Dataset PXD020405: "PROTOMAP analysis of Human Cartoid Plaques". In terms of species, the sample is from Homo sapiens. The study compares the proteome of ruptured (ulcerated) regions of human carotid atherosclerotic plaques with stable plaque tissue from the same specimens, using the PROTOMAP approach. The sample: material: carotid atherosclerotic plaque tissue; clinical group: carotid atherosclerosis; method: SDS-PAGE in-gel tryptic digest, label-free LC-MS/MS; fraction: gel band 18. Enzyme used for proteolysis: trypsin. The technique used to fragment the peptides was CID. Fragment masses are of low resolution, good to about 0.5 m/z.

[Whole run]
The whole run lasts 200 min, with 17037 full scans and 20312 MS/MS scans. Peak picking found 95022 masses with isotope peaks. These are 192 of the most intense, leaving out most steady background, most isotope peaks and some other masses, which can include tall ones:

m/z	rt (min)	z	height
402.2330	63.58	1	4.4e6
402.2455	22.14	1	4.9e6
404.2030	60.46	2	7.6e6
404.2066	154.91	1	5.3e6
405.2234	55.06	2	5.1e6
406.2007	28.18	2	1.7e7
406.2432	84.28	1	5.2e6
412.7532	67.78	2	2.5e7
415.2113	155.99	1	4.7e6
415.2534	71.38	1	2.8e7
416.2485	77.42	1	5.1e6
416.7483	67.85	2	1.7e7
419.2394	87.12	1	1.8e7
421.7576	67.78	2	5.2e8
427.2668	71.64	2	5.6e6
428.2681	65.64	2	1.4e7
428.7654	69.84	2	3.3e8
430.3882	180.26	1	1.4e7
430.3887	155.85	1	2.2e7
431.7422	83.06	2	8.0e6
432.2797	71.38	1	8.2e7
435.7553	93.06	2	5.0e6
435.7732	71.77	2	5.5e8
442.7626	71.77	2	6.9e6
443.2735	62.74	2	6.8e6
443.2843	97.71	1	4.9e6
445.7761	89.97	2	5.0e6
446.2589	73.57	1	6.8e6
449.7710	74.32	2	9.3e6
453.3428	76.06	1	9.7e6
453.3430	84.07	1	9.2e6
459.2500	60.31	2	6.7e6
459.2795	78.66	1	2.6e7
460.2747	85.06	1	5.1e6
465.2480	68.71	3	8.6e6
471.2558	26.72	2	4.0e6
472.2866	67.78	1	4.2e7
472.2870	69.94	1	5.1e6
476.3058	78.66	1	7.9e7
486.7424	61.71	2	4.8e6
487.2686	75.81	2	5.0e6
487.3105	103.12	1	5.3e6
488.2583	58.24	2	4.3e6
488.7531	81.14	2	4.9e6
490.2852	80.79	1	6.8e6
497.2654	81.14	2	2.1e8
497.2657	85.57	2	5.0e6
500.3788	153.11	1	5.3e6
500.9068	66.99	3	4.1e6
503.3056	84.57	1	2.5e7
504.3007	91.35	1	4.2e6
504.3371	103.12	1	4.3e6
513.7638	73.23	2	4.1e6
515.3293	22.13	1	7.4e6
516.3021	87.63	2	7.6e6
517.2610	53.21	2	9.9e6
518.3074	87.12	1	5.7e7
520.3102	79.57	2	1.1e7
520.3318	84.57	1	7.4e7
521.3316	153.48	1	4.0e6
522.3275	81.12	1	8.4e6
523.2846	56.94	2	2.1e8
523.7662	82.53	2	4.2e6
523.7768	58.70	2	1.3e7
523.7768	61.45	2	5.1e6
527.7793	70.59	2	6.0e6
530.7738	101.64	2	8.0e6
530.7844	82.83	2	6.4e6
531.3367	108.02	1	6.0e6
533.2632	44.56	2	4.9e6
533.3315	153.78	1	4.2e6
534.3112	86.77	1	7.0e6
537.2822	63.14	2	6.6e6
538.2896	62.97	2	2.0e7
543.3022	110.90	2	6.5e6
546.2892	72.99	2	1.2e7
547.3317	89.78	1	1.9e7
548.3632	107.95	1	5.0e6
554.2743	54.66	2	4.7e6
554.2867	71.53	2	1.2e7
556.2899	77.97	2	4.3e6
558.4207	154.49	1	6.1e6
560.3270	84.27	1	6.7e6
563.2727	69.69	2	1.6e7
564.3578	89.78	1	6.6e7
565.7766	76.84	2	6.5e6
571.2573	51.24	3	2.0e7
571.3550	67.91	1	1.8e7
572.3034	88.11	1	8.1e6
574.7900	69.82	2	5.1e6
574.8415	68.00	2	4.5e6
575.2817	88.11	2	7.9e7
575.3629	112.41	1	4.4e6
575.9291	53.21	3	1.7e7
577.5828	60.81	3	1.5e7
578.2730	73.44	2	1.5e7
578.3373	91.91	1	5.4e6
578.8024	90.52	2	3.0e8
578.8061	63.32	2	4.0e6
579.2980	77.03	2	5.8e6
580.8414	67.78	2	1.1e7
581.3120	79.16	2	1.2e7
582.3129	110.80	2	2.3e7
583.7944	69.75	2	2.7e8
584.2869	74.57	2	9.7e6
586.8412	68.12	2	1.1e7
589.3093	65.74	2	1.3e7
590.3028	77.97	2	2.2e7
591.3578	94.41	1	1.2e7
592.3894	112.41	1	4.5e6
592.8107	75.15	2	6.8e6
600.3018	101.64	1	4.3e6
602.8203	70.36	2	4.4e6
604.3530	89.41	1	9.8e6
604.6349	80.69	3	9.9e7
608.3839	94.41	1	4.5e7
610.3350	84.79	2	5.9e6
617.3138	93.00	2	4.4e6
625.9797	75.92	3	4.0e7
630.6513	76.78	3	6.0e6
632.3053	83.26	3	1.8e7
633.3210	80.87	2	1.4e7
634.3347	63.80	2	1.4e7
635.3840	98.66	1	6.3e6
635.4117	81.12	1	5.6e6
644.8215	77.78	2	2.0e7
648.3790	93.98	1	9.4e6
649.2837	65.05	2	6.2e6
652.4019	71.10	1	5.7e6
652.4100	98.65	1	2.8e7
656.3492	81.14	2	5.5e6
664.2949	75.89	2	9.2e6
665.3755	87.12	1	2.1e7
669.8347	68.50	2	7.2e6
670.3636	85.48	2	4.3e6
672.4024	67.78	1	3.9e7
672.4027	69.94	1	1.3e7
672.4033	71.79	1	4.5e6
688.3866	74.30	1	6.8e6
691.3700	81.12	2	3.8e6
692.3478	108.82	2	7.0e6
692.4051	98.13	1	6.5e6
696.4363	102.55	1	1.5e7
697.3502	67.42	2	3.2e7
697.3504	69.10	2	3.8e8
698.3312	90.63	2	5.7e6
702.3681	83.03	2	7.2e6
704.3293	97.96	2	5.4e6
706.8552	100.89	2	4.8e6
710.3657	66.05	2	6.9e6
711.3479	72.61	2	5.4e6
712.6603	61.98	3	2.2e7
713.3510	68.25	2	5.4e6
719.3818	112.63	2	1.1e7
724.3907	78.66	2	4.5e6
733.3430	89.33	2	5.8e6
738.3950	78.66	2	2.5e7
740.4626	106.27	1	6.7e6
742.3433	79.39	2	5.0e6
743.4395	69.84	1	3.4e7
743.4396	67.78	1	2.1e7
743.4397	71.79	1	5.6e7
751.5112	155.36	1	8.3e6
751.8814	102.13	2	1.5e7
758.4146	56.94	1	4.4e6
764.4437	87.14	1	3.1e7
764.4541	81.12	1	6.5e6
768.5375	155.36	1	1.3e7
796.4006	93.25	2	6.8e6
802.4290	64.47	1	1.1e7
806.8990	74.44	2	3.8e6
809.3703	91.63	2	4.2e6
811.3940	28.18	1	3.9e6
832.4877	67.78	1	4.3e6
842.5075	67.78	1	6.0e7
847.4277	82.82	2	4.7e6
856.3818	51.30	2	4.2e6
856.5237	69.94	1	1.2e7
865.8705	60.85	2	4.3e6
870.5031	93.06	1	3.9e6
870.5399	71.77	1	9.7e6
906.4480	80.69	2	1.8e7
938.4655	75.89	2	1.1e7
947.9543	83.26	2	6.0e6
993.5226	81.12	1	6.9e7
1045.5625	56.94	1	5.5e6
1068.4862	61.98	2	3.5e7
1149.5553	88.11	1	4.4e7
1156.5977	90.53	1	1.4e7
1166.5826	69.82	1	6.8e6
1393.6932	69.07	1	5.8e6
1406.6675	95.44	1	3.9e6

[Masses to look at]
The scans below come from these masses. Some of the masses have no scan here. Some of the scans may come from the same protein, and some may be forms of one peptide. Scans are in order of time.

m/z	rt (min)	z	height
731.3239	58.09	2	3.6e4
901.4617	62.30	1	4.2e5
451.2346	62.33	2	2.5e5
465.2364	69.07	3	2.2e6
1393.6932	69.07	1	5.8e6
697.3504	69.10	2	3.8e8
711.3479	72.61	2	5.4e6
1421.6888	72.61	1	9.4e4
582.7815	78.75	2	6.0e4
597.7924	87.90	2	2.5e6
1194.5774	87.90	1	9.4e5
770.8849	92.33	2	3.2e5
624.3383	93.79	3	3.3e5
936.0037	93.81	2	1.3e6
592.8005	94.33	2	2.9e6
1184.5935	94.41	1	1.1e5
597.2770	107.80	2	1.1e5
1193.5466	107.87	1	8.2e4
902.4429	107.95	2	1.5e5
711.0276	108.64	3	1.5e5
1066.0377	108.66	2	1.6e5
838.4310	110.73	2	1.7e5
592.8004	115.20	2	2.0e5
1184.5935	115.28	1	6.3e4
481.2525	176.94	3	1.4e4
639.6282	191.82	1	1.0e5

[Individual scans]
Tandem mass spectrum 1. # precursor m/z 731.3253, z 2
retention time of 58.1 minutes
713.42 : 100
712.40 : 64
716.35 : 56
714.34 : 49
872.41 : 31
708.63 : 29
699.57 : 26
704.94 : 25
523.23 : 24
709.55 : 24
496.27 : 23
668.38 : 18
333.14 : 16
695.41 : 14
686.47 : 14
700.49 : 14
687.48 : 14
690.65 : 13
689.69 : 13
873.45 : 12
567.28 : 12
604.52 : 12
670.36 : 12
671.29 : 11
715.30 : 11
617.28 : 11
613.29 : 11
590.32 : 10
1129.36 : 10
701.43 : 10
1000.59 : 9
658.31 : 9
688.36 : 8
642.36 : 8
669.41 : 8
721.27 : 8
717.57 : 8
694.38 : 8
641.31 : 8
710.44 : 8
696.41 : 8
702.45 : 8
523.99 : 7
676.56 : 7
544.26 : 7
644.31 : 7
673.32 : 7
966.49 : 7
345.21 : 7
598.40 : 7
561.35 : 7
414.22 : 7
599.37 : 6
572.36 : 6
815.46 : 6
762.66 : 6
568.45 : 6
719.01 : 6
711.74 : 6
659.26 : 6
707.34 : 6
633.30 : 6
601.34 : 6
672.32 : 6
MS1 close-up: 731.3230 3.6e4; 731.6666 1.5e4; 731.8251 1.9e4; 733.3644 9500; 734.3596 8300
Best hit: [Formyl]-FASQQGM[Oxidation]TAYGTR
Estimated confidence: very weak, 30%
Competing matches: FAS[Formyl]QQGM[Oxidation]TAYGTR (very weak, 10%)
Positional isomers that this scan does not fully resolve.
Protein: Calponin-1 (CNN1, P51911), if the peptide is right
Assignments, taking the likeliest candidate:
m/z 333.14: y3
m/z 496.27: y4
m/z 567.28: y5
m/z 572.36: b5-H2O
m/z 590.32: b5
m/z 668.38: y6
m/z 669.41: y6 M+1
m/z 815.46: y7
m/z 872.41: y8
m/z 873.45: y8 M+1
m/z 966.49: b9
m/z 1000.59: y9
m/z 1129.36: b10

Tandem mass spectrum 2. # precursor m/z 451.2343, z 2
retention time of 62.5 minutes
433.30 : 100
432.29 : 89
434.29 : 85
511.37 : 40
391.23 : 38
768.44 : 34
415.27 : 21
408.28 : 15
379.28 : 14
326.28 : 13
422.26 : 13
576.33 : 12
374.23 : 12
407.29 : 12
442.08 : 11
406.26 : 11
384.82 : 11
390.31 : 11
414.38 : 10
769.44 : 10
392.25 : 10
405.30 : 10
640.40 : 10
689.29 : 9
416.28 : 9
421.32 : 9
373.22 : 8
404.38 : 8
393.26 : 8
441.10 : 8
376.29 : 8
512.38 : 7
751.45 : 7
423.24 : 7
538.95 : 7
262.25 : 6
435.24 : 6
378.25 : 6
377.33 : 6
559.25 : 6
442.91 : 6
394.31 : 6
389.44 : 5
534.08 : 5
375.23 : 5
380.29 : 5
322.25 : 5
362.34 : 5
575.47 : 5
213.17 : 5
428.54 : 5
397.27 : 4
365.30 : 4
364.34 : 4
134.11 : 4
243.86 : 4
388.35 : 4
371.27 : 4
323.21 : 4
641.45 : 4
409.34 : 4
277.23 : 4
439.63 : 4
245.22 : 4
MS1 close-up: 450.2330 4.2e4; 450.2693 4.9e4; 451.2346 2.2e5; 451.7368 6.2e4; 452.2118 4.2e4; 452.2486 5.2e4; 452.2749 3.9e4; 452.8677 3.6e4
Best hit: IVLGQEQD
Estimated confidence: strong, 95%
Protein: Serum amyloid P-component (APCS, P02743) (or a close relative)
Assignments:
m/z 134.11: y1
m/z 213.17: b2
m/z 262.25: y2
m/z 326.28: b3
m/z 365.30: b4-H2O
m/z 373.22: y3-H2O
m/z 374.23: y3-NH3
m/z 391.23: y3
m/z 392.25: y3 M+1
m/z 442.08: p-H2O^2+
m/z 511.37: b5
m/z 512.38: b5 M+1
m/z 559.25: y5-NH3
m/z 576.33: y5
m/z 640.40: b6
m/z 641.45: b6 M+1
m/z 689.29: y6
m/z 751.45: b7-NH3
m/z 768.44: b7
m/z 769.44: b7 M+1

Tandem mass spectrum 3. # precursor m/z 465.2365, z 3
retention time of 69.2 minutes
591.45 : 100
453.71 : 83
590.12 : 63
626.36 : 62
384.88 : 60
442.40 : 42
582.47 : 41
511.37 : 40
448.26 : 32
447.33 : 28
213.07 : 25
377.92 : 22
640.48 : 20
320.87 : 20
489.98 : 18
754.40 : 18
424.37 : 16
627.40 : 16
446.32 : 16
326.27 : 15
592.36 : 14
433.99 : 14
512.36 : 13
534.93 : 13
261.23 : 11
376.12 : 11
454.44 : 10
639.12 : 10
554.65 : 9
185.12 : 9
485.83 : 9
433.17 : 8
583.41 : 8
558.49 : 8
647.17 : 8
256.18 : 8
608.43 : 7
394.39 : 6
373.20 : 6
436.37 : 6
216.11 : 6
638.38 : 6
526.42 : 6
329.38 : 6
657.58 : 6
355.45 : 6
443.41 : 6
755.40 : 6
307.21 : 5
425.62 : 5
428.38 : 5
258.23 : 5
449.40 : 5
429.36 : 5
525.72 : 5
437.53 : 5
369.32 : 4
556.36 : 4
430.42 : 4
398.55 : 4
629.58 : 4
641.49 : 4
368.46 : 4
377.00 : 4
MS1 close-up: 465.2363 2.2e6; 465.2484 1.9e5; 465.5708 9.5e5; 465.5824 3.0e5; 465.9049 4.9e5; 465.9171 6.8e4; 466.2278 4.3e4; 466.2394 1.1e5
Compared with scan 2, the neutral mass is about 492.23 Da heavier. Shared peaks include that scan's b3 and b6. Shifted by that mass: that scan's y1 to 626.36 (y6 here), y2 to 754.40 (y7 here).
Best hit: IVLGQEQDSYGGK
Estimated confidence: very strong, 99%
Protein: Serum amyloid P-component (APCS, P02743)
Assignments:
m/z 261.23: y3
m/z 320.87: b6^2+
m/z 326.27: b3
m/z 377.92: y7^2+
m/z 384.88: b7^2+
m/z 424.37: y4
m/z 442.40: y8^2+ or b8^2+
m/z 485.83: b9^2+
m/z 511.37: b5 or y5
m/z 534.93: y10^2+
m/z 591.45: y11^2+
m/z 626.36: y6
m/z 627.40: y6 M+1
m/z 640.48: b6
m/z 641.49: b6 M+1
m/z 754.40: y7
m/z 755.40: y7 M+1

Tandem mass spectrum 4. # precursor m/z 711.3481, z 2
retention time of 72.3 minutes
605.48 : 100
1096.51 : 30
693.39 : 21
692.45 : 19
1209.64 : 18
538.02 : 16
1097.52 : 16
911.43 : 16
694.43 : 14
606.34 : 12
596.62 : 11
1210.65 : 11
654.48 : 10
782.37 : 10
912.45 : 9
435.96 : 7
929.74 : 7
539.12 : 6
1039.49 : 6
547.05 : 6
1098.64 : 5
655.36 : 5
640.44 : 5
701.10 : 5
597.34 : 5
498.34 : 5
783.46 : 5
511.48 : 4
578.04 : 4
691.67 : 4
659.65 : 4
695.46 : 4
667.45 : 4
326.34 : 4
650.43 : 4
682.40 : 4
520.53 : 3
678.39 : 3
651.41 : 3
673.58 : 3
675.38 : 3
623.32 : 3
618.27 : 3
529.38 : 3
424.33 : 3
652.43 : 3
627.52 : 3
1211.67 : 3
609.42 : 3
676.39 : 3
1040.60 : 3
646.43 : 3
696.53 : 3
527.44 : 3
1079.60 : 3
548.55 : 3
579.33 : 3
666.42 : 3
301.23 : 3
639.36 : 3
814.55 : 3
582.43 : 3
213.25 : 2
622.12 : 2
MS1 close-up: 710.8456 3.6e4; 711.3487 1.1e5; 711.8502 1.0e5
Compared with scan 3, this peptide measures about 27.99 Da heavier. Shared peaks include scan 3's b3, b6 and y4. Shifted by that mass, divided by the ion's charge: scan 3's y6 to 654.48, y7 to 782.37, y11^2+ to 605.48.
Best hit: IVLGQEQDS[Formyl]YGGK
Estimated confidence: strong, 90%
Protein: Serum amyloid P-component (APCS, P02743)
Assignments:
m/z 213.25: b2
m/z 326.34: b3
m/z 424.33: y4
m/z 605.48: y11^2+
m/z 623.32: b6-NH3
m/z 640.44: b6
m/z 654.48: y6
m/z 655.36: y6 M+1
m/z 782.37: y7
m/z 783.46: y7 M+1
m/z 911.43: y8
m/z 912.45: y8 M+1
m/z 1039.49: y9
m/z 1040.60: y9 M+1
m/z 1096.51: y10
m/z 1097.52: y10 M+1
m/z 1209.64: y11
m/z 1210.65: y11 M+1

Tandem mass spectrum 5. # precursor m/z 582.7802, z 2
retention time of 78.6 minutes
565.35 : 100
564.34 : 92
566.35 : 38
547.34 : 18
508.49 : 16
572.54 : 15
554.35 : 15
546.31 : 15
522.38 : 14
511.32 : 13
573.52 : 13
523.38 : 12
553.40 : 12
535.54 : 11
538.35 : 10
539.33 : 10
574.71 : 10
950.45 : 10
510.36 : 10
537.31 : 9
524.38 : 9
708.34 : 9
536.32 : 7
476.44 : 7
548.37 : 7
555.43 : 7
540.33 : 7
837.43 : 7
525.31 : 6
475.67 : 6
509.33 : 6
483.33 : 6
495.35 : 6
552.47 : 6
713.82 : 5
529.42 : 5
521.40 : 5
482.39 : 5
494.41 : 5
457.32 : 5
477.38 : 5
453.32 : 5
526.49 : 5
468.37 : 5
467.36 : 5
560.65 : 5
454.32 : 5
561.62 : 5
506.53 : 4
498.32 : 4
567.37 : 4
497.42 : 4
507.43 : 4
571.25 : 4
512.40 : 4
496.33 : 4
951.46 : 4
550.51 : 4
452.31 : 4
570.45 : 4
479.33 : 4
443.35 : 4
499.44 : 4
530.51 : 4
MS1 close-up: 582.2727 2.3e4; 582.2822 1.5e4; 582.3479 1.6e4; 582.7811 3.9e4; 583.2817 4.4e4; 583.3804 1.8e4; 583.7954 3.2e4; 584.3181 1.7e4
Best hit: TLLEGEESRM
Estimated confidence: weak, 55%
Protein: Keratin, type II cytoskeletal 1 (KRT1, P04264) (or a close relative), a common contaminant, if the peptide is right
Assignments:
m/z 457.32: b4
m/z 508.49: b9^2+
m/z 522.38: y4
m/z 708.34: y6
m/z 837.43: y7
m/z 950.45: y8
m/z 951.46: y8 M+1

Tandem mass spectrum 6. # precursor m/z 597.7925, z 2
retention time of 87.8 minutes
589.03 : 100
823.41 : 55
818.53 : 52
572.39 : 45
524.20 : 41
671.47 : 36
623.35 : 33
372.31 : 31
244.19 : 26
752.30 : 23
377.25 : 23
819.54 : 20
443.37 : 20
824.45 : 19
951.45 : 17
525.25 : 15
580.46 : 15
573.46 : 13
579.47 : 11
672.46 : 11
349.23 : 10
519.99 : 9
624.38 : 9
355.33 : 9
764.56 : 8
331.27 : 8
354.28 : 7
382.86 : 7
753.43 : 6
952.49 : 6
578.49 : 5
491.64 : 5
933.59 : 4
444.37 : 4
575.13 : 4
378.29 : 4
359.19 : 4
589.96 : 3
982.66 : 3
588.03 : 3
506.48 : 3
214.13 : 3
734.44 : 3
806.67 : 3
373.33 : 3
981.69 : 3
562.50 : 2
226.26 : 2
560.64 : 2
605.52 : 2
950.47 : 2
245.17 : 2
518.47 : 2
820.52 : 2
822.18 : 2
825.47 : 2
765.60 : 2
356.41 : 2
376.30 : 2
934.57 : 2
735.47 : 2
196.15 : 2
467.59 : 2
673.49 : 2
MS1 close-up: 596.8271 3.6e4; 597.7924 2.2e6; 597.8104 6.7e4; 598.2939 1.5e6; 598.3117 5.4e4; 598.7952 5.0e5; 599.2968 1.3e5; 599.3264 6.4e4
Best hit: [Formyl]-QGYFVEAQPK
Estimated confidence: strong, 90%
Protein: Serum amyloid P-component (APCS, P02743)
Assignments:
m/z 196.15: b2-H2O
m/z 214.13: b2
m/z 226.26: y2-H2O
m/z 244.19: y2
m/z 349.23: a3
m/z 354.28: y3-H2O
m/z 355.33: y3-NH3
m/z 356.41: y3-NH3 M+1
m/z 359.19: b3-H2O
m/z 372.31: y3
m/z 373.33: y3 M+1
m/z 377.25: b3
m/z 378.29: b3 M+1
m/z 443.37: y4
m/z 444.37: y4 M+1
m/z 519.99: y9^2+
m/z 524.20: b4
m/z 525.25: b4 M+1
m/z 572.39: y5
m/z 573.46: y5 M+1
m/z 589.03: p-H2O^2+
m/z 623.35: b5
m/z 624.38: b5 M+1
m/z 671.47: y6
m/z 672.46: y6 M+1
m/z 734.44: b6-H2O
m/z 752.30: b6
m/z 753.43: b6 M+1
m/z 818.53: y7
m/z 819.54: y7 M+1
m/z 823.41: b7
m/z 824.45: b7 M+1
m/z 933.59: b8-H2O
m/z 951.45: b8
m/z 952.49: b8 M+1
m/z 981.69: y8

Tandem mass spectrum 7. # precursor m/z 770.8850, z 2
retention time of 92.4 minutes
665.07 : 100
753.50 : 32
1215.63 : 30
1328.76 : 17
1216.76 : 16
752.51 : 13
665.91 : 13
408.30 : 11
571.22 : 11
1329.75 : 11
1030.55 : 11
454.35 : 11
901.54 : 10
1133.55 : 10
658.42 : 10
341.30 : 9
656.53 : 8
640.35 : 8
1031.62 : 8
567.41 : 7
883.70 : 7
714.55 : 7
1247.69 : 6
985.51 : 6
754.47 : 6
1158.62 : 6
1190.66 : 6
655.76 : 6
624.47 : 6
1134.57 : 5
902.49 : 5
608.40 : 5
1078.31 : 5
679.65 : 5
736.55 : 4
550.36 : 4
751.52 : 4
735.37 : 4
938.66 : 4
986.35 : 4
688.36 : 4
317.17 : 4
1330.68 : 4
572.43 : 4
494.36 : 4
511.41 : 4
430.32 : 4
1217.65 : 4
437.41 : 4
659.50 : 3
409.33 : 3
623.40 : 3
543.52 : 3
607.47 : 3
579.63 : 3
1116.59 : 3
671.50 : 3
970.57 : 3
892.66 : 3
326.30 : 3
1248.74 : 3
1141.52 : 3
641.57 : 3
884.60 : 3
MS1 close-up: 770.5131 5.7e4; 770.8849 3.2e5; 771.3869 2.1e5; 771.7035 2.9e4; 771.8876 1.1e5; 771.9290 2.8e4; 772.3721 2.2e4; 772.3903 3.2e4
Against scan 3, this peptide measures about 147.07 Da heavier. Shared peaks include that scan's b3. Shifted by that mass, divided by the ion's charge: that scan's y3 to 408.30 (y4 here), y7 to 901.54 (y8 here), y10^2+ to 608.40 (y11^2+ here), y11^2+ to 665.07 (y12^2+ here).
Best hit: IVLGQEQDSYGGKF
Estimated confidence: very strong, 99%
Protein: Serum amyloid P-component (APCS, P02743)
Assignments:
m/z 326.30: b3
m/z 408.30: y4
m/z 409.33: y4 M+1
m/z 494.36: b5-NH3
m/z 511.41: b5
m/z 608.40: y11^2+
m/z 623.40: b6-NH3
m/z 658.42: y6
m/z 659.50: y6 M+1
m/z 665.07: y12^2+
m/z 714.55: y13^2+
m/z 751.52: b7-NH3
m/z 901.54: y8
m/z 902.49: y8 M+1
m/z 970.57: b9
m/z 1030.55: y9
m/z 1031.62: y9 M+1
m/z 1116.59: b10-NH3
m/z 1133.55: b10
m/z 1134.57: b10 M+1
m/z 1141.52: y10-NH3
m/z 1158.62: y10
m/z 1190.66: b11
m/z 1215.63: y11
m/z 1216.76: y11 M+1
m/z 1247.69: b12
m/z 1248.74: b12 M+1
m/z 1328.76: y12
m/z 1329.75: y12 M+1

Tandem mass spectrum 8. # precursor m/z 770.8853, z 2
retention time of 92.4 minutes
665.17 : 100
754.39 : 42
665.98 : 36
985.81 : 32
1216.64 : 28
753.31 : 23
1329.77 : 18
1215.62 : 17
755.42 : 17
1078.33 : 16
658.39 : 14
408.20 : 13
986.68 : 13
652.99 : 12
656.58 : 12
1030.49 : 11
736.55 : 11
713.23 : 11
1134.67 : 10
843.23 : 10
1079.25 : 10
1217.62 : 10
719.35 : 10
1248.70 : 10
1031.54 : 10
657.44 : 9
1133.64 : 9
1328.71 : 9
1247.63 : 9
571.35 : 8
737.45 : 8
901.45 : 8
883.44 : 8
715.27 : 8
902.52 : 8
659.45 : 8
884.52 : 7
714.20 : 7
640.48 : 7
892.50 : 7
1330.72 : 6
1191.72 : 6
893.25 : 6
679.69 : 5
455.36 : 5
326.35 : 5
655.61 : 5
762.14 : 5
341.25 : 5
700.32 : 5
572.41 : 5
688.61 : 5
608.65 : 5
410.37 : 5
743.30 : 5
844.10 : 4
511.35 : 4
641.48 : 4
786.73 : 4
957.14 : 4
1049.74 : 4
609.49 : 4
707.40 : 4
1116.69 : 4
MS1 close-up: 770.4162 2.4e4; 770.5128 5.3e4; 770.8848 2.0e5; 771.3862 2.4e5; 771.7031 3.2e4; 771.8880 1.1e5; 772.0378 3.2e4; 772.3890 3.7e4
The same precursor as scan 7 and at about the same time. Shared peaks include scan 7's b12, y4, y6, y8, y9, y11, y12 and y12^2+.
Best hit: IVLGQEQDSYGGKF
Estimated confidence: very strong, 98%
Protein: Serum amyloid P-component (APCS, P02743)
Assignments:
m/z 326.35: b3
m/z 408.20: y4
m/z 511.35: b5
m/z 571.35: y5
m/z 658.39: y6
m/z 659.45: y6 M+1
m/z 665.17: y12^2+
m/z 762.14: p-H2O^2+
m/z 901.45: y8
m/z 1030.49: y9
m/z 1116.69: b10-NH3
m/z 1133.64: b10
m/z 1215.62: y11
m/z 1247.63: b12
m/z 1328.71: y12

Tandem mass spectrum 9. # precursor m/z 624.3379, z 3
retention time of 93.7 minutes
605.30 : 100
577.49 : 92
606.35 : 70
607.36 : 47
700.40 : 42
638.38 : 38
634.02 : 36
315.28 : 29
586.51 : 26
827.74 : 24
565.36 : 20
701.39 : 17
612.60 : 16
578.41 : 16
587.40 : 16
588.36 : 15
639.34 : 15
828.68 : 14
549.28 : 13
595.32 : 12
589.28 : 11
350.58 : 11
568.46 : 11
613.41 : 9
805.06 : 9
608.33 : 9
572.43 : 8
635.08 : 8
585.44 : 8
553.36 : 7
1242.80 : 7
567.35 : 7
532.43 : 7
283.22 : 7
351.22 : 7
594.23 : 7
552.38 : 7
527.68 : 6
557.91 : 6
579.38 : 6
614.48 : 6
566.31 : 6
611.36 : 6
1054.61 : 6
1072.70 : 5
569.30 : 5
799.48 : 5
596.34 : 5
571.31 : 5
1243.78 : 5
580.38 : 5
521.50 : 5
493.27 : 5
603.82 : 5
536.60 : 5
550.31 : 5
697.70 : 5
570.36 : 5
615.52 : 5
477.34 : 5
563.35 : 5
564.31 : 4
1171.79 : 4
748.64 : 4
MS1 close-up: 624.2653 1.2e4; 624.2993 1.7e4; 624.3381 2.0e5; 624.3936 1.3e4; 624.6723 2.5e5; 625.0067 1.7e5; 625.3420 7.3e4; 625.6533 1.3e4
Best hit: VLDDKEERPSLRSQAK
Estimated confidence: strong, 90%
Protein: Lipid transferase CIDEA (CIDEA, O60543)
Assignments:
m/z 350.58: b6^2+
m/z 493.27: b8^2+
m/z 553.36: b5-H2O
m/z 572.43: y5-NH3
m/z 577.49: y10-H2O^2+
m/z 586.51: y10^2+
m/z 700.40: b6
m/z 701.39: b6 M+1
m/z 827.74: b14^2+
m/z 1171.79: y10

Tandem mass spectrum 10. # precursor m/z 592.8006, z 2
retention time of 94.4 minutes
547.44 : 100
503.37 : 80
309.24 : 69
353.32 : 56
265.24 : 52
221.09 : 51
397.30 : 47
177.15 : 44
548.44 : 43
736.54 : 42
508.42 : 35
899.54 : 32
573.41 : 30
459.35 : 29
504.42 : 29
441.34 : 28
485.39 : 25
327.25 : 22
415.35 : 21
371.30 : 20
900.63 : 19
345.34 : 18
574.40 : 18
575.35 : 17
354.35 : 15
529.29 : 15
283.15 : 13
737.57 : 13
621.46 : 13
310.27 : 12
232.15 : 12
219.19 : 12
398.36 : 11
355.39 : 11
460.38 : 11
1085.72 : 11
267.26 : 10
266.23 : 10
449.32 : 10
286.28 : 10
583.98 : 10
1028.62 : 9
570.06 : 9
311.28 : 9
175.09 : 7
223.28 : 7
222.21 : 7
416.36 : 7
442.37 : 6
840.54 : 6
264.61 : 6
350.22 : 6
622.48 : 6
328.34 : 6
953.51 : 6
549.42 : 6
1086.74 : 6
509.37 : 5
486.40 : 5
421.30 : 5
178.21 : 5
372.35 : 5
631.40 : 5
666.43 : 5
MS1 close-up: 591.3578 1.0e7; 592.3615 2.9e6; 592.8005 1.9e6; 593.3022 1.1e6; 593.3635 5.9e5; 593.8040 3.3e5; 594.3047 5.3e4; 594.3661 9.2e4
Best hit: VGEYS[Formyl]LYIGR
Estimated confidence: strong, 90%
Protein: Serum amyloid P-component (APCS, P02743)
Assignments:
m/z 175.09: y1
m/z 232.15: y2
m/z 286.28: b3
m/z 327.25: y3-H2O
m/z 345.34: y3
m/z 421.30: a4
m/z 449.32: b4
m/z 508.42: y4
m/z 509.37: y4 M+1
m/z 583.98: p-H2O^2+
m/z 621.46: y5
m/z 622.48: y5 M+1
m/z 736.54: y6
m/z 737.57: y6 M+1
m/z 840.54: b7
m/z 899.54: y7
m/z 900.63: y7 M+1
m/z 953.51: b8
m/z 1028.62: y8
m/z 1085.72: y9
m/z 1086.74: y9 M+1

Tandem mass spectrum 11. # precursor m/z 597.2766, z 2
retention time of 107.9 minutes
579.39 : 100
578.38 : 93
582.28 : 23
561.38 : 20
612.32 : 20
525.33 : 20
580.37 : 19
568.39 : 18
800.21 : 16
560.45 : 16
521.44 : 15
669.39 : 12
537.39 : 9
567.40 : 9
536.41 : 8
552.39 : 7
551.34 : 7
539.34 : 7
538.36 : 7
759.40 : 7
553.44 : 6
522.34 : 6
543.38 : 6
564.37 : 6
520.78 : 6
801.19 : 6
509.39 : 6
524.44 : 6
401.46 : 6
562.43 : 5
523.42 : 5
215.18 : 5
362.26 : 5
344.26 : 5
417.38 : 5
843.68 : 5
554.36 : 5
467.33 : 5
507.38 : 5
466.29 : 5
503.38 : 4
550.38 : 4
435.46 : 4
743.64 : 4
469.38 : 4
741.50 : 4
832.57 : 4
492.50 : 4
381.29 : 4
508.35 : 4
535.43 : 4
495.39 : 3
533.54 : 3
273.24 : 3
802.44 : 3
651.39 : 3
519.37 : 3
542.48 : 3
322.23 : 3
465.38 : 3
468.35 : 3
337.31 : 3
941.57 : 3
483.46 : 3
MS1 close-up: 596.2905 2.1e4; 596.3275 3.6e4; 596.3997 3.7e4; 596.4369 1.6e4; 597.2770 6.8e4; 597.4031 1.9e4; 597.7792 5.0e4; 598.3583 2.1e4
Best hit: AYSLFSYNTQ
Estimated confidence: very strong, 99%
Protein: Serum amyloid P-component (APCS, P02743)
Assignments:
m/z 322.23: b3
m/z 344.26: y3-H2O
m/z 362.26: y3
m/z 525.33: y4
m/z 564.37: b5-H2O
m/z 582.28: b5
m/z 612.32: y5
m/z 651.39: b6-H2O
m/z 669.39: b6
m/z 759.40: y6
m/z 832.57: b7
m/z 941.57: y8-H2O

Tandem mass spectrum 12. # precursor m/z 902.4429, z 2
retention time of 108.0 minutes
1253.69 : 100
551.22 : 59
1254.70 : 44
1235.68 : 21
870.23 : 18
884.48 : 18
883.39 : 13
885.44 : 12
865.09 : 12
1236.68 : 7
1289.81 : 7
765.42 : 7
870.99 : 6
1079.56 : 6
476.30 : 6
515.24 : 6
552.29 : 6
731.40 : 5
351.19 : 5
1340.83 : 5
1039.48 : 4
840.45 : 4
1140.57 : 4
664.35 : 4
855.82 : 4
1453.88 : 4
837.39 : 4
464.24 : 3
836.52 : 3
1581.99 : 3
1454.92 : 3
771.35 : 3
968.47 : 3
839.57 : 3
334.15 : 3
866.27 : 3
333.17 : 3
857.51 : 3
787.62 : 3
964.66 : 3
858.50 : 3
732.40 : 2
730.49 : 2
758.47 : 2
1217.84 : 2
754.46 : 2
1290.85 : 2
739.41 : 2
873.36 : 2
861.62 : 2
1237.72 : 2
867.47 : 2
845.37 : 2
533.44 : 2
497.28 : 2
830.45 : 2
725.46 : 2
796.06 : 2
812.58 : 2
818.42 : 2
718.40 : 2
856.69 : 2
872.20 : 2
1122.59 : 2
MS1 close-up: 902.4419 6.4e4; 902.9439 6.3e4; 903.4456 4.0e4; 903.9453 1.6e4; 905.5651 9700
Best hit: LGTDQPLDQATISLQM[Oxidation]G
Estimated confidence: very strong, 99%
Protein: Calponin-1 (CNN1, P51911)
Assignments:
m/z 333.17: y3-H2O
m/z 334.15: y3-NH3
m/z 351.19: y3
m/z 464.24: y4
m/z 497.28: b5-H2O
m/z 515.24: b5
m/z 551.22: y5
m/z 552.29: y5 M+1
m/z 664.35: y6
m/z 725.46: b7
m/z 765.42: y7
m/z 818.42: y8-H2O
m/z 836.52: y8
m/z 840.45: b8
m/z 964.66: y9
m/z 968.47: b9
m/z 1039.48: b10
m/z 1079.56: y10
m/z 1122.59: b11-H2O
m/z 1140.57: b11
m/z 1235.68: b12-H2O
m/z 1253.69: b12
m/z 1254.70: b12 M+1
m/z 1289.81: y12
m/z 1290.85: y12 M+1
m/z 1340.83: b13
m/z 1453.88: b14
m/z 1454.92: b14 M+1
m/z 1581.99: b15

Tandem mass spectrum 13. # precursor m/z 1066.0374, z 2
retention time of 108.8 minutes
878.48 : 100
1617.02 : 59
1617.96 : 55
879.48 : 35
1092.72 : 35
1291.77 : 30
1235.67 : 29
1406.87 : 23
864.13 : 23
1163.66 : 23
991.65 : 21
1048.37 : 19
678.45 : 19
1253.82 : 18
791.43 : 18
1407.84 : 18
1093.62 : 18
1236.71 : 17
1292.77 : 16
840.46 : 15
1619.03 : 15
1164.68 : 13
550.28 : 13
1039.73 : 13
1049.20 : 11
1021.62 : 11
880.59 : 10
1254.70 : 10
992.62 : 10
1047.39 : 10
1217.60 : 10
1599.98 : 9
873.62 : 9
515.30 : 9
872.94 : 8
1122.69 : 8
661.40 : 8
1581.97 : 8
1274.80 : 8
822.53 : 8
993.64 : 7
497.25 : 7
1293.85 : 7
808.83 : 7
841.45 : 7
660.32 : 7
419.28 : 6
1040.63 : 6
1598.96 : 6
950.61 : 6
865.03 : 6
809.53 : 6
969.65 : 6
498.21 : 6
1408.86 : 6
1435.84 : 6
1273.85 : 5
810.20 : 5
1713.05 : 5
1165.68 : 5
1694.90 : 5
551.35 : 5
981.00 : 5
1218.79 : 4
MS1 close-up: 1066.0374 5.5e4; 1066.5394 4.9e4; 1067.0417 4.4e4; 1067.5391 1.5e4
Compared with scan 12, this peptide measures about 327.19 Da heavier. Shared peaks include scan 12's b5, b8, b10, b12 and b15. Moved by the same mass: scan 12's y3 to 678.45 (y6 here), y4 to 791.43 (y7 here), y5 to 878.48 (y8 here), y6 to 991.65 (y9 here), y7 to 1092.72 (y10 here).
Best hit: LGTDQPLDQATISLQMGTNK
Estimated confidence: very strong, 99%
Protein: Calponin-1 (CNN1, P51911)
Assignments:
m/z 419.28: y4
m/z 497.25: b5-H2O
m/z 515.30: b5
m/z 550.28: y5
m/z 551.35: y5 M+1
m/z 660.32: y6-H2O
m/z 661.40: y6-NH3
m/z 678.45: y6
m/z 791.43: y7
m/z 822.53: b8-H2O
m/z 840.46: b8
m/z 841.45: b8 M+1
m/z 864.13: y16-H2O^2+
m/z 872.94: y16^2+
m/z 878.48: y8
m/z 879.48: y8 M+1
m/z 950.61: b9-H2O
m/z 981.00: y18^2+
m/z 991.65: y9
m/z 992.62: y9 M+1
m/z 1021.62: b10-H2O
m/z 1039.73: b10
m/z 1040.63: b10 M+1
m/z 1092.72: y10
m/z 1093.62: y10 M+1
m/z 1122.69: b11-H2O
m/z 1163.66: y11
m/z 1164.68: y11 M+1
m/z 1235.67: b12-H2O
m/z 1253.82: b12
m/z 1254.70: b12 M+1
m/z 1273.85: y12-H2O
m/z 1274.80: y12-NH3
m/z 1291.77: y12
m/z 1292.77: y12 M+1
m/z 1406.87: y13
m/z 1407.84: y13 M+1
m/z 1435.84: b14-H2O
m/z 1581.97: b15
m/z 1598.96: y15-H2O
m/z 1599.98: y15-NH3
m/z 1617.02: y15
m/z 1617.96: y15 M+1
m/z 1694.90: b16-H2O
m/z 1713.05: b16

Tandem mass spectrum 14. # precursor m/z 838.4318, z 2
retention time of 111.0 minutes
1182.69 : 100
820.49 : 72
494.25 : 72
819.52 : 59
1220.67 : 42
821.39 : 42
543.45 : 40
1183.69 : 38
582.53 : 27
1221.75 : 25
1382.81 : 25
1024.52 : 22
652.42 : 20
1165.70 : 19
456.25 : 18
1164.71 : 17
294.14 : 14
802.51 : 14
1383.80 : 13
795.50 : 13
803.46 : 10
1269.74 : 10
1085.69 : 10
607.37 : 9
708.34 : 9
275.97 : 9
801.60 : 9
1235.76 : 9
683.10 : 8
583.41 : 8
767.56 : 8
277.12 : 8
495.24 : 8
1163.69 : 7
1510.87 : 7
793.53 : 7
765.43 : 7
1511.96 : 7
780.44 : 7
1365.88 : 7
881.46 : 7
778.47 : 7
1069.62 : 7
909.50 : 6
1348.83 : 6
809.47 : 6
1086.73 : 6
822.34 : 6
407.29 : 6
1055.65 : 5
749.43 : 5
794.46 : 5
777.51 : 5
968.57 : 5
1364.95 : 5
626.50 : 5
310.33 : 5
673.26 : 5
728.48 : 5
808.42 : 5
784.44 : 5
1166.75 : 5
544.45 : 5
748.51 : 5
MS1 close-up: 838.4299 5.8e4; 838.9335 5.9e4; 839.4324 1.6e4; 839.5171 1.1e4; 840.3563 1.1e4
Best hit: LTLQPVDNSTISLQM[Oxidation]
Estimated confidence: very strong, 99%
Protein: Calponin-3 (CNN3, Q15417)
Assignments:
m/z 294.14: y2
m/z 310.33: b3-H2O
m/z 407.29: y3
m/z 456.25: b4
m/z 494.25: y4
m/z 495.24: y4 M+1
m/z 607.37: y5
m/z 652.42: b6
m/z 708.34: y6
m/z 749.43: b7-H2O
m/z 767.56: b7
m/z 777.51: y7-H2O
m/z 778.47: y7-NH3
m/z 795.50: y7
m/z 881.46: b8
m/z 909.50: y8
m/z 968.57: b9
m/z 1024.52: y9
m/z 1069.62: b10
m/z 1164.71: b11-H2O
m/z 1165.70: b11-NH3
m/z 1166.75: b11-NH3 M+1
m/z 1182.69: b11
m/z 1183.69: b11 M+1
m/z 1220.67: y11
m/z 1221.75: y11 M+1
m/z 1269.74: b12
m/z 1348.83: y12
m/z 1365.88: b13-NH3
m/z 1382.81: b13
m/z 1383.80: b13 M+1
m/z 1510.87: b14
m/z 1511.96: b14 M+1

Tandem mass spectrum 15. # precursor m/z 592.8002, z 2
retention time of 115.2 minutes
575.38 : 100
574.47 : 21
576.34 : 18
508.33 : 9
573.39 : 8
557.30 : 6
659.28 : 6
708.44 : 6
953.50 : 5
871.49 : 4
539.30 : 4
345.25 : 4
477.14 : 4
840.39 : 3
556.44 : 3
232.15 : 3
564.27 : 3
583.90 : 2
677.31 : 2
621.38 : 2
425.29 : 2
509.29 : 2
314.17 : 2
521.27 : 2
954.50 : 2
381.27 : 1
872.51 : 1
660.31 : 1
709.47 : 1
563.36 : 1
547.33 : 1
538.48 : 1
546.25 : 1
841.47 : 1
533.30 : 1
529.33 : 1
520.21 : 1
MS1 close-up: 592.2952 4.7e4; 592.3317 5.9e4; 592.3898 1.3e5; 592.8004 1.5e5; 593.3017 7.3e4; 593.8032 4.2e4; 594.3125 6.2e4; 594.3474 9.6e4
The same precursor as scan 10, but 21 min later. A modification may sit on another residue here, which would move the fragments between the two sites. Shared peaks include that scan's b7, b8, y2, y3 and y4.
Best hit: [Formyl]-VGEYSLYIGR
Estimated confidence: strong, 90%
Protein: Serum amyloid P-component (APCS, P02743)
Assignments:
m/z 232.15: y2
m/z 345.25: y3
m/z 477.14: b4
m/z 508.33: y4
m/z 509.29: y4 M+1
m/z 564.27: b5
m/z 583.90: p-H2O^2+
m/z 659.28: b6-H2O
m/z 660.31: b6-H2O M+1
m/z 677.31: b6
m/z 708.44: y6
m/z 709.47: y6 M+1
m/z 840.39: b7
m/z 841.47: b7 M+1
m/z 871.49: y7
m/z 872.51: y7 M+1
m/z 953.50: b8
m/z 954.50: b8 M+1

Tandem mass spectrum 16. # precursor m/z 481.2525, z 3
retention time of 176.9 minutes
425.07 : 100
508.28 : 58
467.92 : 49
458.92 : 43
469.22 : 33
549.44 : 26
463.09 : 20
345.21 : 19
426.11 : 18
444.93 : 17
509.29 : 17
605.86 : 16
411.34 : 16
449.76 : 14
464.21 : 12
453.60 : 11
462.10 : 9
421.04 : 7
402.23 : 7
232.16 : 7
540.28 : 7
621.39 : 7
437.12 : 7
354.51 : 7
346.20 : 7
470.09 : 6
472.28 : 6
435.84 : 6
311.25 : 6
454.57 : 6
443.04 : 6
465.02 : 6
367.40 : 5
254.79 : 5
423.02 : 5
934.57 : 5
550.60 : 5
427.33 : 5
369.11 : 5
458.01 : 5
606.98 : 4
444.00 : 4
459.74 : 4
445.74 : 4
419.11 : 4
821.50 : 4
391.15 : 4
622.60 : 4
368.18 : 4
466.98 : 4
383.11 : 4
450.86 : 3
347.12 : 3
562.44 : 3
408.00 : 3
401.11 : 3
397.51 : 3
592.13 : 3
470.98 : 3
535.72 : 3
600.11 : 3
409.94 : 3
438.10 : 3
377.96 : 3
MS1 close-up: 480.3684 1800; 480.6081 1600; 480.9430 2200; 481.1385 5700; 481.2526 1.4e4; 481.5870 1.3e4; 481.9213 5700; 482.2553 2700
Against scan 10, the neutral mass is about 257.15 Da heavier. Recurring here: that scan's y2, y3, y4 and y5.
Best hit: ERVGEYSLYIGR
Estimated confidence: very strong, 99%
Protein: Serum amyloid P-component (APCS, P02743)
Assignments:
m/z 232.16: y2
m/z 345.21: y3
m/z 411.34: b7^2+
m/z 458.92: b8-H2O^2+
m/z 467.92: b8^2+
m/z 508.28: y4
m/z 509.29: y4 M+1
m/z 549.44: b9^2+
m/z 605.86: b10^2+
m/z 621.39: y5
m/z 821.50: b7
m/z 934.57: b8

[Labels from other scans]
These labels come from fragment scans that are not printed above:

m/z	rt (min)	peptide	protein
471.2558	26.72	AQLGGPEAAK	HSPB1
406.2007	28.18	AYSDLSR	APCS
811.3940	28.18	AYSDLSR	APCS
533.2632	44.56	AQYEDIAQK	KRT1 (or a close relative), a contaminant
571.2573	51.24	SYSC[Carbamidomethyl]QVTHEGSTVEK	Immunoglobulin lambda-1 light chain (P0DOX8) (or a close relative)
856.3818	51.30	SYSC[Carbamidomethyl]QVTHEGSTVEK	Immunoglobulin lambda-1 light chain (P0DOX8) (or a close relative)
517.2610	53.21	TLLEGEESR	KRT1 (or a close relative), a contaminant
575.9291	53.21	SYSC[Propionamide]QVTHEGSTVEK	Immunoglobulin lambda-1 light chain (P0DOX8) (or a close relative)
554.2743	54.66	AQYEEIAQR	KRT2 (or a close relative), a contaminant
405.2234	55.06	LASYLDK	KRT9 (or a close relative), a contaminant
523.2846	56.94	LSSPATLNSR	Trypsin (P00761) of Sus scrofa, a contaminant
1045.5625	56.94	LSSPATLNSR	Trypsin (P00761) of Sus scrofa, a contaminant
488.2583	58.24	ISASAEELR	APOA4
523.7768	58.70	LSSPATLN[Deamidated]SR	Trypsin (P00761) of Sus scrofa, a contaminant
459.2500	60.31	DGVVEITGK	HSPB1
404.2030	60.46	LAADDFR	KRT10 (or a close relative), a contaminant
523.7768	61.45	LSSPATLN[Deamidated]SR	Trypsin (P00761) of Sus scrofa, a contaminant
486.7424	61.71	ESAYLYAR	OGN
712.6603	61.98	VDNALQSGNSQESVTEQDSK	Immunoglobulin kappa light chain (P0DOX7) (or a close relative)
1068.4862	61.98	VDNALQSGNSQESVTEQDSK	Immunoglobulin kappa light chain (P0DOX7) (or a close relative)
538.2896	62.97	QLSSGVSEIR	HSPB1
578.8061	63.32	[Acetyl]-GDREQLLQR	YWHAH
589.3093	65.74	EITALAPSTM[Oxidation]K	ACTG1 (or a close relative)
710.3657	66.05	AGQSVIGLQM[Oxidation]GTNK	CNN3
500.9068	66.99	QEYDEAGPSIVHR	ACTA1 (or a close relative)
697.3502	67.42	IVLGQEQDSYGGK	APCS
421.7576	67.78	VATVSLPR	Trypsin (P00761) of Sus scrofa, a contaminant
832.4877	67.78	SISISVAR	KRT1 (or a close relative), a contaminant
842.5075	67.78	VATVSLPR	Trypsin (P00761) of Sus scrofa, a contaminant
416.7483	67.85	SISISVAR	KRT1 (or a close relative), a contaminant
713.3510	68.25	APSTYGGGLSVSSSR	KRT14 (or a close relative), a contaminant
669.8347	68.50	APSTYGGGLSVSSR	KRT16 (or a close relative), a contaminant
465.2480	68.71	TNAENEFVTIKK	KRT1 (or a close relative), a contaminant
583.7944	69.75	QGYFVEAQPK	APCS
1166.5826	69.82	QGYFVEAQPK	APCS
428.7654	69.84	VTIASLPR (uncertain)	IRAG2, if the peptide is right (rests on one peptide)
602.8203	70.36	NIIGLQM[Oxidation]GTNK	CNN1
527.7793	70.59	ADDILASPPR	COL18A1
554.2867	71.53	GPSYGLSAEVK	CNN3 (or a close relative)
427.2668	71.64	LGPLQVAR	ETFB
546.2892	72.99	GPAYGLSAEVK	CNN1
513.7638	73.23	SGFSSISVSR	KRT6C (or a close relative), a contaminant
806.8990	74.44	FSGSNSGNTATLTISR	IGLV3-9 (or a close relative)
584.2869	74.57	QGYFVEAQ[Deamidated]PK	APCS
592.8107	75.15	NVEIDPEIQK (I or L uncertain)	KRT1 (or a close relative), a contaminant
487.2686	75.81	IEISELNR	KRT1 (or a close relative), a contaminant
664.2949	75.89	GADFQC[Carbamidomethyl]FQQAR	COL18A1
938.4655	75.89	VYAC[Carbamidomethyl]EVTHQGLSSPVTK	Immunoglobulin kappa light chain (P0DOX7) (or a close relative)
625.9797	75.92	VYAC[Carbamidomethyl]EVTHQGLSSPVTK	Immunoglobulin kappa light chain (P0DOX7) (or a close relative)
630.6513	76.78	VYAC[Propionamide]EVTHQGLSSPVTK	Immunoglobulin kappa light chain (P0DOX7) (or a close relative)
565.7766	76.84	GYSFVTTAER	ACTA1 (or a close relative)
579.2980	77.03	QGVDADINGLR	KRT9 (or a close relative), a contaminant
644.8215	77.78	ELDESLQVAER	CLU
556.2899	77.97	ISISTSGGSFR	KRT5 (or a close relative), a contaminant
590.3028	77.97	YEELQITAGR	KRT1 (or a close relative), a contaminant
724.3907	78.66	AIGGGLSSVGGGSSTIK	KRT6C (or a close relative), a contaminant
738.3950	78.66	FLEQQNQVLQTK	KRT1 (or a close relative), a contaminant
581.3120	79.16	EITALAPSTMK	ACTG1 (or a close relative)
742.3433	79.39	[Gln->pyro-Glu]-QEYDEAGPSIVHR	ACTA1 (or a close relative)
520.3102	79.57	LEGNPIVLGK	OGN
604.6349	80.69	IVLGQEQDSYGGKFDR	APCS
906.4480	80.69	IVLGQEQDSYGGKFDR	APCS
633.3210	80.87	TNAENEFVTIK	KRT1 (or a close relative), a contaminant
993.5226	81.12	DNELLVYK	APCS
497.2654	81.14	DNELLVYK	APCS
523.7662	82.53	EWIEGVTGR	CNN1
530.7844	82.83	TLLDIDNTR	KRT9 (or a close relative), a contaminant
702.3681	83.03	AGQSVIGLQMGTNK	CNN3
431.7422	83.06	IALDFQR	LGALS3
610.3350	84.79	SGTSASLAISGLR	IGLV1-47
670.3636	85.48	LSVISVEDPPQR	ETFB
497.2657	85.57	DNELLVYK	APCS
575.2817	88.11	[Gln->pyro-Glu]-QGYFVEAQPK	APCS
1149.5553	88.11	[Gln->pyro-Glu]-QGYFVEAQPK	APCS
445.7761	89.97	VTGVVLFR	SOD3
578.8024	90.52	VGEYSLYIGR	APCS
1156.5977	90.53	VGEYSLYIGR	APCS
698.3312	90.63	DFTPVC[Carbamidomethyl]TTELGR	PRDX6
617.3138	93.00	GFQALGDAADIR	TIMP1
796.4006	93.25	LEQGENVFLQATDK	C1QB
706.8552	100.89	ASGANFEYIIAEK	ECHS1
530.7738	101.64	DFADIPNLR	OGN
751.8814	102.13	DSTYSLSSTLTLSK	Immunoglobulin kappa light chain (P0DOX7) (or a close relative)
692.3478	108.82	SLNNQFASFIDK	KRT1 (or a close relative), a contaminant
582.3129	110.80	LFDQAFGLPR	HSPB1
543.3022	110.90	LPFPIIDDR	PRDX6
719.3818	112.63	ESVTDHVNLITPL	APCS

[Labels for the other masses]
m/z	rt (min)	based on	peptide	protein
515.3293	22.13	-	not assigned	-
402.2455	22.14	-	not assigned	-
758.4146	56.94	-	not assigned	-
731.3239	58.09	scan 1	[Formyl]-FASQQGM[Oxidation]TAYGTR (only a guess)	CNN1, if the peptide is right
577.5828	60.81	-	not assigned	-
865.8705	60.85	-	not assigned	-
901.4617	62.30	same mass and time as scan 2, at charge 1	IVLGQEQD	APCS (or a close relative)
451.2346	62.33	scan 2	IVLGQEQD	APCS (or a close relative)
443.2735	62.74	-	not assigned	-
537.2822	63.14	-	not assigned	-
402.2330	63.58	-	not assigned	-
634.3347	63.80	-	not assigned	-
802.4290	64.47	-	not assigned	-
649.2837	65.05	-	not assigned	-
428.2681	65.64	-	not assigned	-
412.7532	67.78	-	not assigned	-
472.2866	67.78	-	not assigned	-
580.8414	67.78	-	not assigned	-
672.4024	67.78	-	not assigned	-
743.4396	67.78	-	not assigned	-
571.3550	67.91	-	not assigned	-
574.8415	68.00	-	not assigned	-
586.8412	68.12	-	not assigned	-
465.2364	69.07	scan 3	IVLGQEQDSYGGK	APCS
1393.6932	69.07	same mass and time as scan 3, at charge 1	IVLGQEQDSYGGK	APCS
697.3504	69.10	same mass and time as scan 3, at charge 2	IVLGQEQDSYGGK	APCS
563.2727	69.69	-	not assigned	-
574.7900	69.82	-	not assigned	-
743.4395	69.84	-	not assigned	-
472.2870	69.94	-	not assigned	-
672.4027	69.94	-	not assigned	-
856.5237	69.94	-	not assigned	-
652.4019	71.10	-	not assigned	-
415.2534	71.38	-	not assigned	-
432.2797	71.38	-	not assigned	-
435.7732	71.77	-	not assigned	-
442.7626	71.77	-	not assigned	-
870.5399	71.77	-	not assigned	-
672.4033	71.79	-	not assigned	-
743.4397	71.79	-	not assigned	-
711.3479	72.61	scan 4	IVLGQEQDS[Formyl]YGGK	APCS
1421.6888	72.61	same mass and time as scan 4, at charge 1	IVLGQEQDS[Formyl]YGGK	APCS
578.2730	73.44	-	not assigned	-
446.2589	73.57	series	likely an ethoxylated polymer, in a series with steps of C2H4O	-
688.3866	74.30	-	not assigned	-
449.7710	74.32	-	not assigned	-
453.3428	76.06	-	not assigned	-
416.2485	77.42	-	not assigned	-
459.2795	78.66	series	likely an ethoxylated polymer, in a series with steps of C2H4O	-
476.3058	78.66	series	likely an ethoxylated polymer, in a series with steps of C2H4O	-
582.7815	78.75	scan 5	TLLEGEESRM (uncertain)	KRT1 (or a close relative), a contaminant, if the peptide is right
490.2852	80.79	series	likely an ethoxylated polymer, in a series with steps of C2H4O	-
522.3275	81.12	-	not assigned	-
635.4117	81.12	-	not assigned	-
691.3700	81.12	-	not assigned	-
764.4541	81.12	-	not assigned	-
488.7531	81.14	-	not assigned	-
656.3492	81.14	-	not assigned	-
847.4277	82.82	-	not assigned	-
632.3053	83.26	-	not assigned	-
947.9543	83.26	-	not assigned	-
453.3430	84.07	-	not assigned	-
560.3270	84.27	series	likely an ethoxylated polymer, in a series with steps of C2H4O	-
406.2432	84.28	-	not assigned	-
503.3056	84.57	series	likely an ethoxylated polymer, in a series with steps of C2H4O	-
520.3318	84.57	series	likely an ethoxylated polymer, in a series with steps of C2H4O	-
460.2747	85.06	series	likely an ethoxylated polymer, in a series with steps of C2H4O	-
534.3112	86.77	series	likely an ethoxylated polymer, in a series with steps of C2H4O	-
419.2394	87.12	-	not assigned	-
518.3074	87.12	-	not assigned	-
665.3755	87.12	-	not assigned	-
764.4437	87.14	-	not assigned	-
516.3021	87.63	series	likely an ethoxylated polymer, in a series with steps of C2H4O	-
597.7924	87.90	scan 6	[Formyl]-QGYFVEAQPK	APCS
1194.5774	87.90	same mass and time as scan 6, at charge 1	[Formyl]-QGYFVEAQPK	APCS
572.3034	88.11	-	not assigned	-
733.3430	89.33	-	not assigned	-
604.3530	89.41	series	likely an ethoxylated polymer, in a series with steps of C2H4O	-
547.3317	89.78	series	likely an ethoxylated polymer, in a series with steps of C2H4O	-
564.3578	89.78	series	likely an ethoxylated polymer, in a series with steps of C2H4O	-
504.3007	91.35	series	likely an ethoxylated polymer, in a series with steps of C2H4O	-
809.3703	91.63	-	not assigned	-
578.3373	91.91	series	likely an ethoxylated polymer, in a series with steps of C2H4O	-
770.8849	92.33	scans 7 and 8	IVLGQEQDSYGGKF	APCS
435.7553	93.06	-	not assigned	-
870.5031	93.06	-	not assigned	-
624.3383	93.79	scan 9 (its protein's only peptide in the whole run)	VLDDKEERPSLRSQAK	CIDEA (rests on one peptide)
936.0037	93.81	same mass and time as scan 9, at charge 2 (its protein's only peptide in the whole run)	VLDDKEERPSLRSQAK	CIDEA (rests on one peptide)
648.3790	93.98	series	likely an ethoxylated polymer, in a series with steps of C2H4O	-
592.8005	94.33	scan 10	VGEYS[Formyl]LYIGR	APCS
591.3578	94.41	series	likely an ethoxylated polymer, in a series with steps of C2H4O	-
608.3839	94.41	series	likely an ethoxylated polymer, in a series with steps of C2H4O	-
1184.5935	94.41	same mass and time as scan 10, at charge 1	VGEYS[Formyl]LYIGR	APCS
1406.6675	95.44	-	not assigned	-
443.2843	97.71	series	likely an ethoxylated polymer, in a series with steps of C2H4O	-
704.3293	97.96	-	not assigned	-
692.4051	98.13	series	likely an ethoxylated polymer, in a series with steps of C2H4O	-
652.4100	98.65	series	likely an ethoxylated polymer, in a series with steps of C2H4O	-
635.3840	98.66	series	likely an ethoxylated polymer, in a series with steps of C2H4O	-
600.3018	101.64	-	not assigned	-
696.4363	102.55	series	likely an ethoxylated polymer, in a series with steps of C2H4O	-
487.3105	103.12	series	likely an ethoxylated polymer, in a series with steps of C2H4O	-
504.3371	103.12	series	likely an ethoxylated polymer, in a series with steps of C2H4O	-
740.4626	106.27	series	likely an ethoxylated polymer, in a series with steps of C2H4O	-
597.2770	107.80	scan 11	AYSLFSYNTQ	APCS
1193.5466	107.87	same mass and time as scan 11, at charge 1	AYSLFSYNTQ	APCS
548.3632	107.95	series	likely an ethoxylated polymer, in a series with steps of C2H4O	-
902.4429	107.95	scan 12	LGTDQPLDQATISLQM[Oxidation]G	CNN1
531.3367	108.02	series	likely an ethoxylated polymer, in a series with steps of C2H4O	-
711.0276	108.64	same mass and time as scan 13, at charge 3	LGTDQPLDQATISLQMGTNK	CNN1
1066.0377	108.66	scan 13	LGTDQPLDQATISLQMGTNK	CNN1
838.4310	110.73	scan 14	LTLQPVDNSTISLQM[Oxidation]	CNN3
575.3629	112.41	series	likely an ethoxylated polymer, in a series with steps of C2H4O	-
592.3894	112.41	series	likely an ethoxylated polymer, in a series with steps of C2H4O	-
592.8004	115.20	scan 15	[Formyl]-VGEYSLYIGR	APCS
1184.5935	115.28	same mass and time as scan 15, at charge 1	[Formyl]-VGEYSLYIGR	APCS
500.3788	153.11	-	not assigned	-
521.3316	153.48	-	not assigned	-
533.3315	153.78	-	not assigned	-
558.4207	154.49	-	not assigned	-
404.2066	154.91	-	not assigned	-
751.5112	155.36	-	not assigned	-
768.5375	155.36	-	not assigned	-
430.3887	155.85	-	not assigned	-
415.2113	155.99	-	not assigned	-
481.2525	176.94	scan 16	ERVGEYSLYIGR	APCS
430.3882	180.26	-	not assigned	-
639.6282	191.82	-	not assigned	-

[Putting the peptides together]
- Scans 2, 3, 4, 6, 7, 8, 10, 11, 15 and 16: 7 peptides of Serum amyloid P-component (APCS, P02743). These scans cover residues 65-74, 85-96 and 140-163 of its 223 residues. 1 of the peptides could also come from a close relative.
- Scans 12 and 13: 2 peptides of Calponin-1 (CNN1, P51911). These scans cover residues 193-212 of its 297 residues. Scan 1 may belong here too.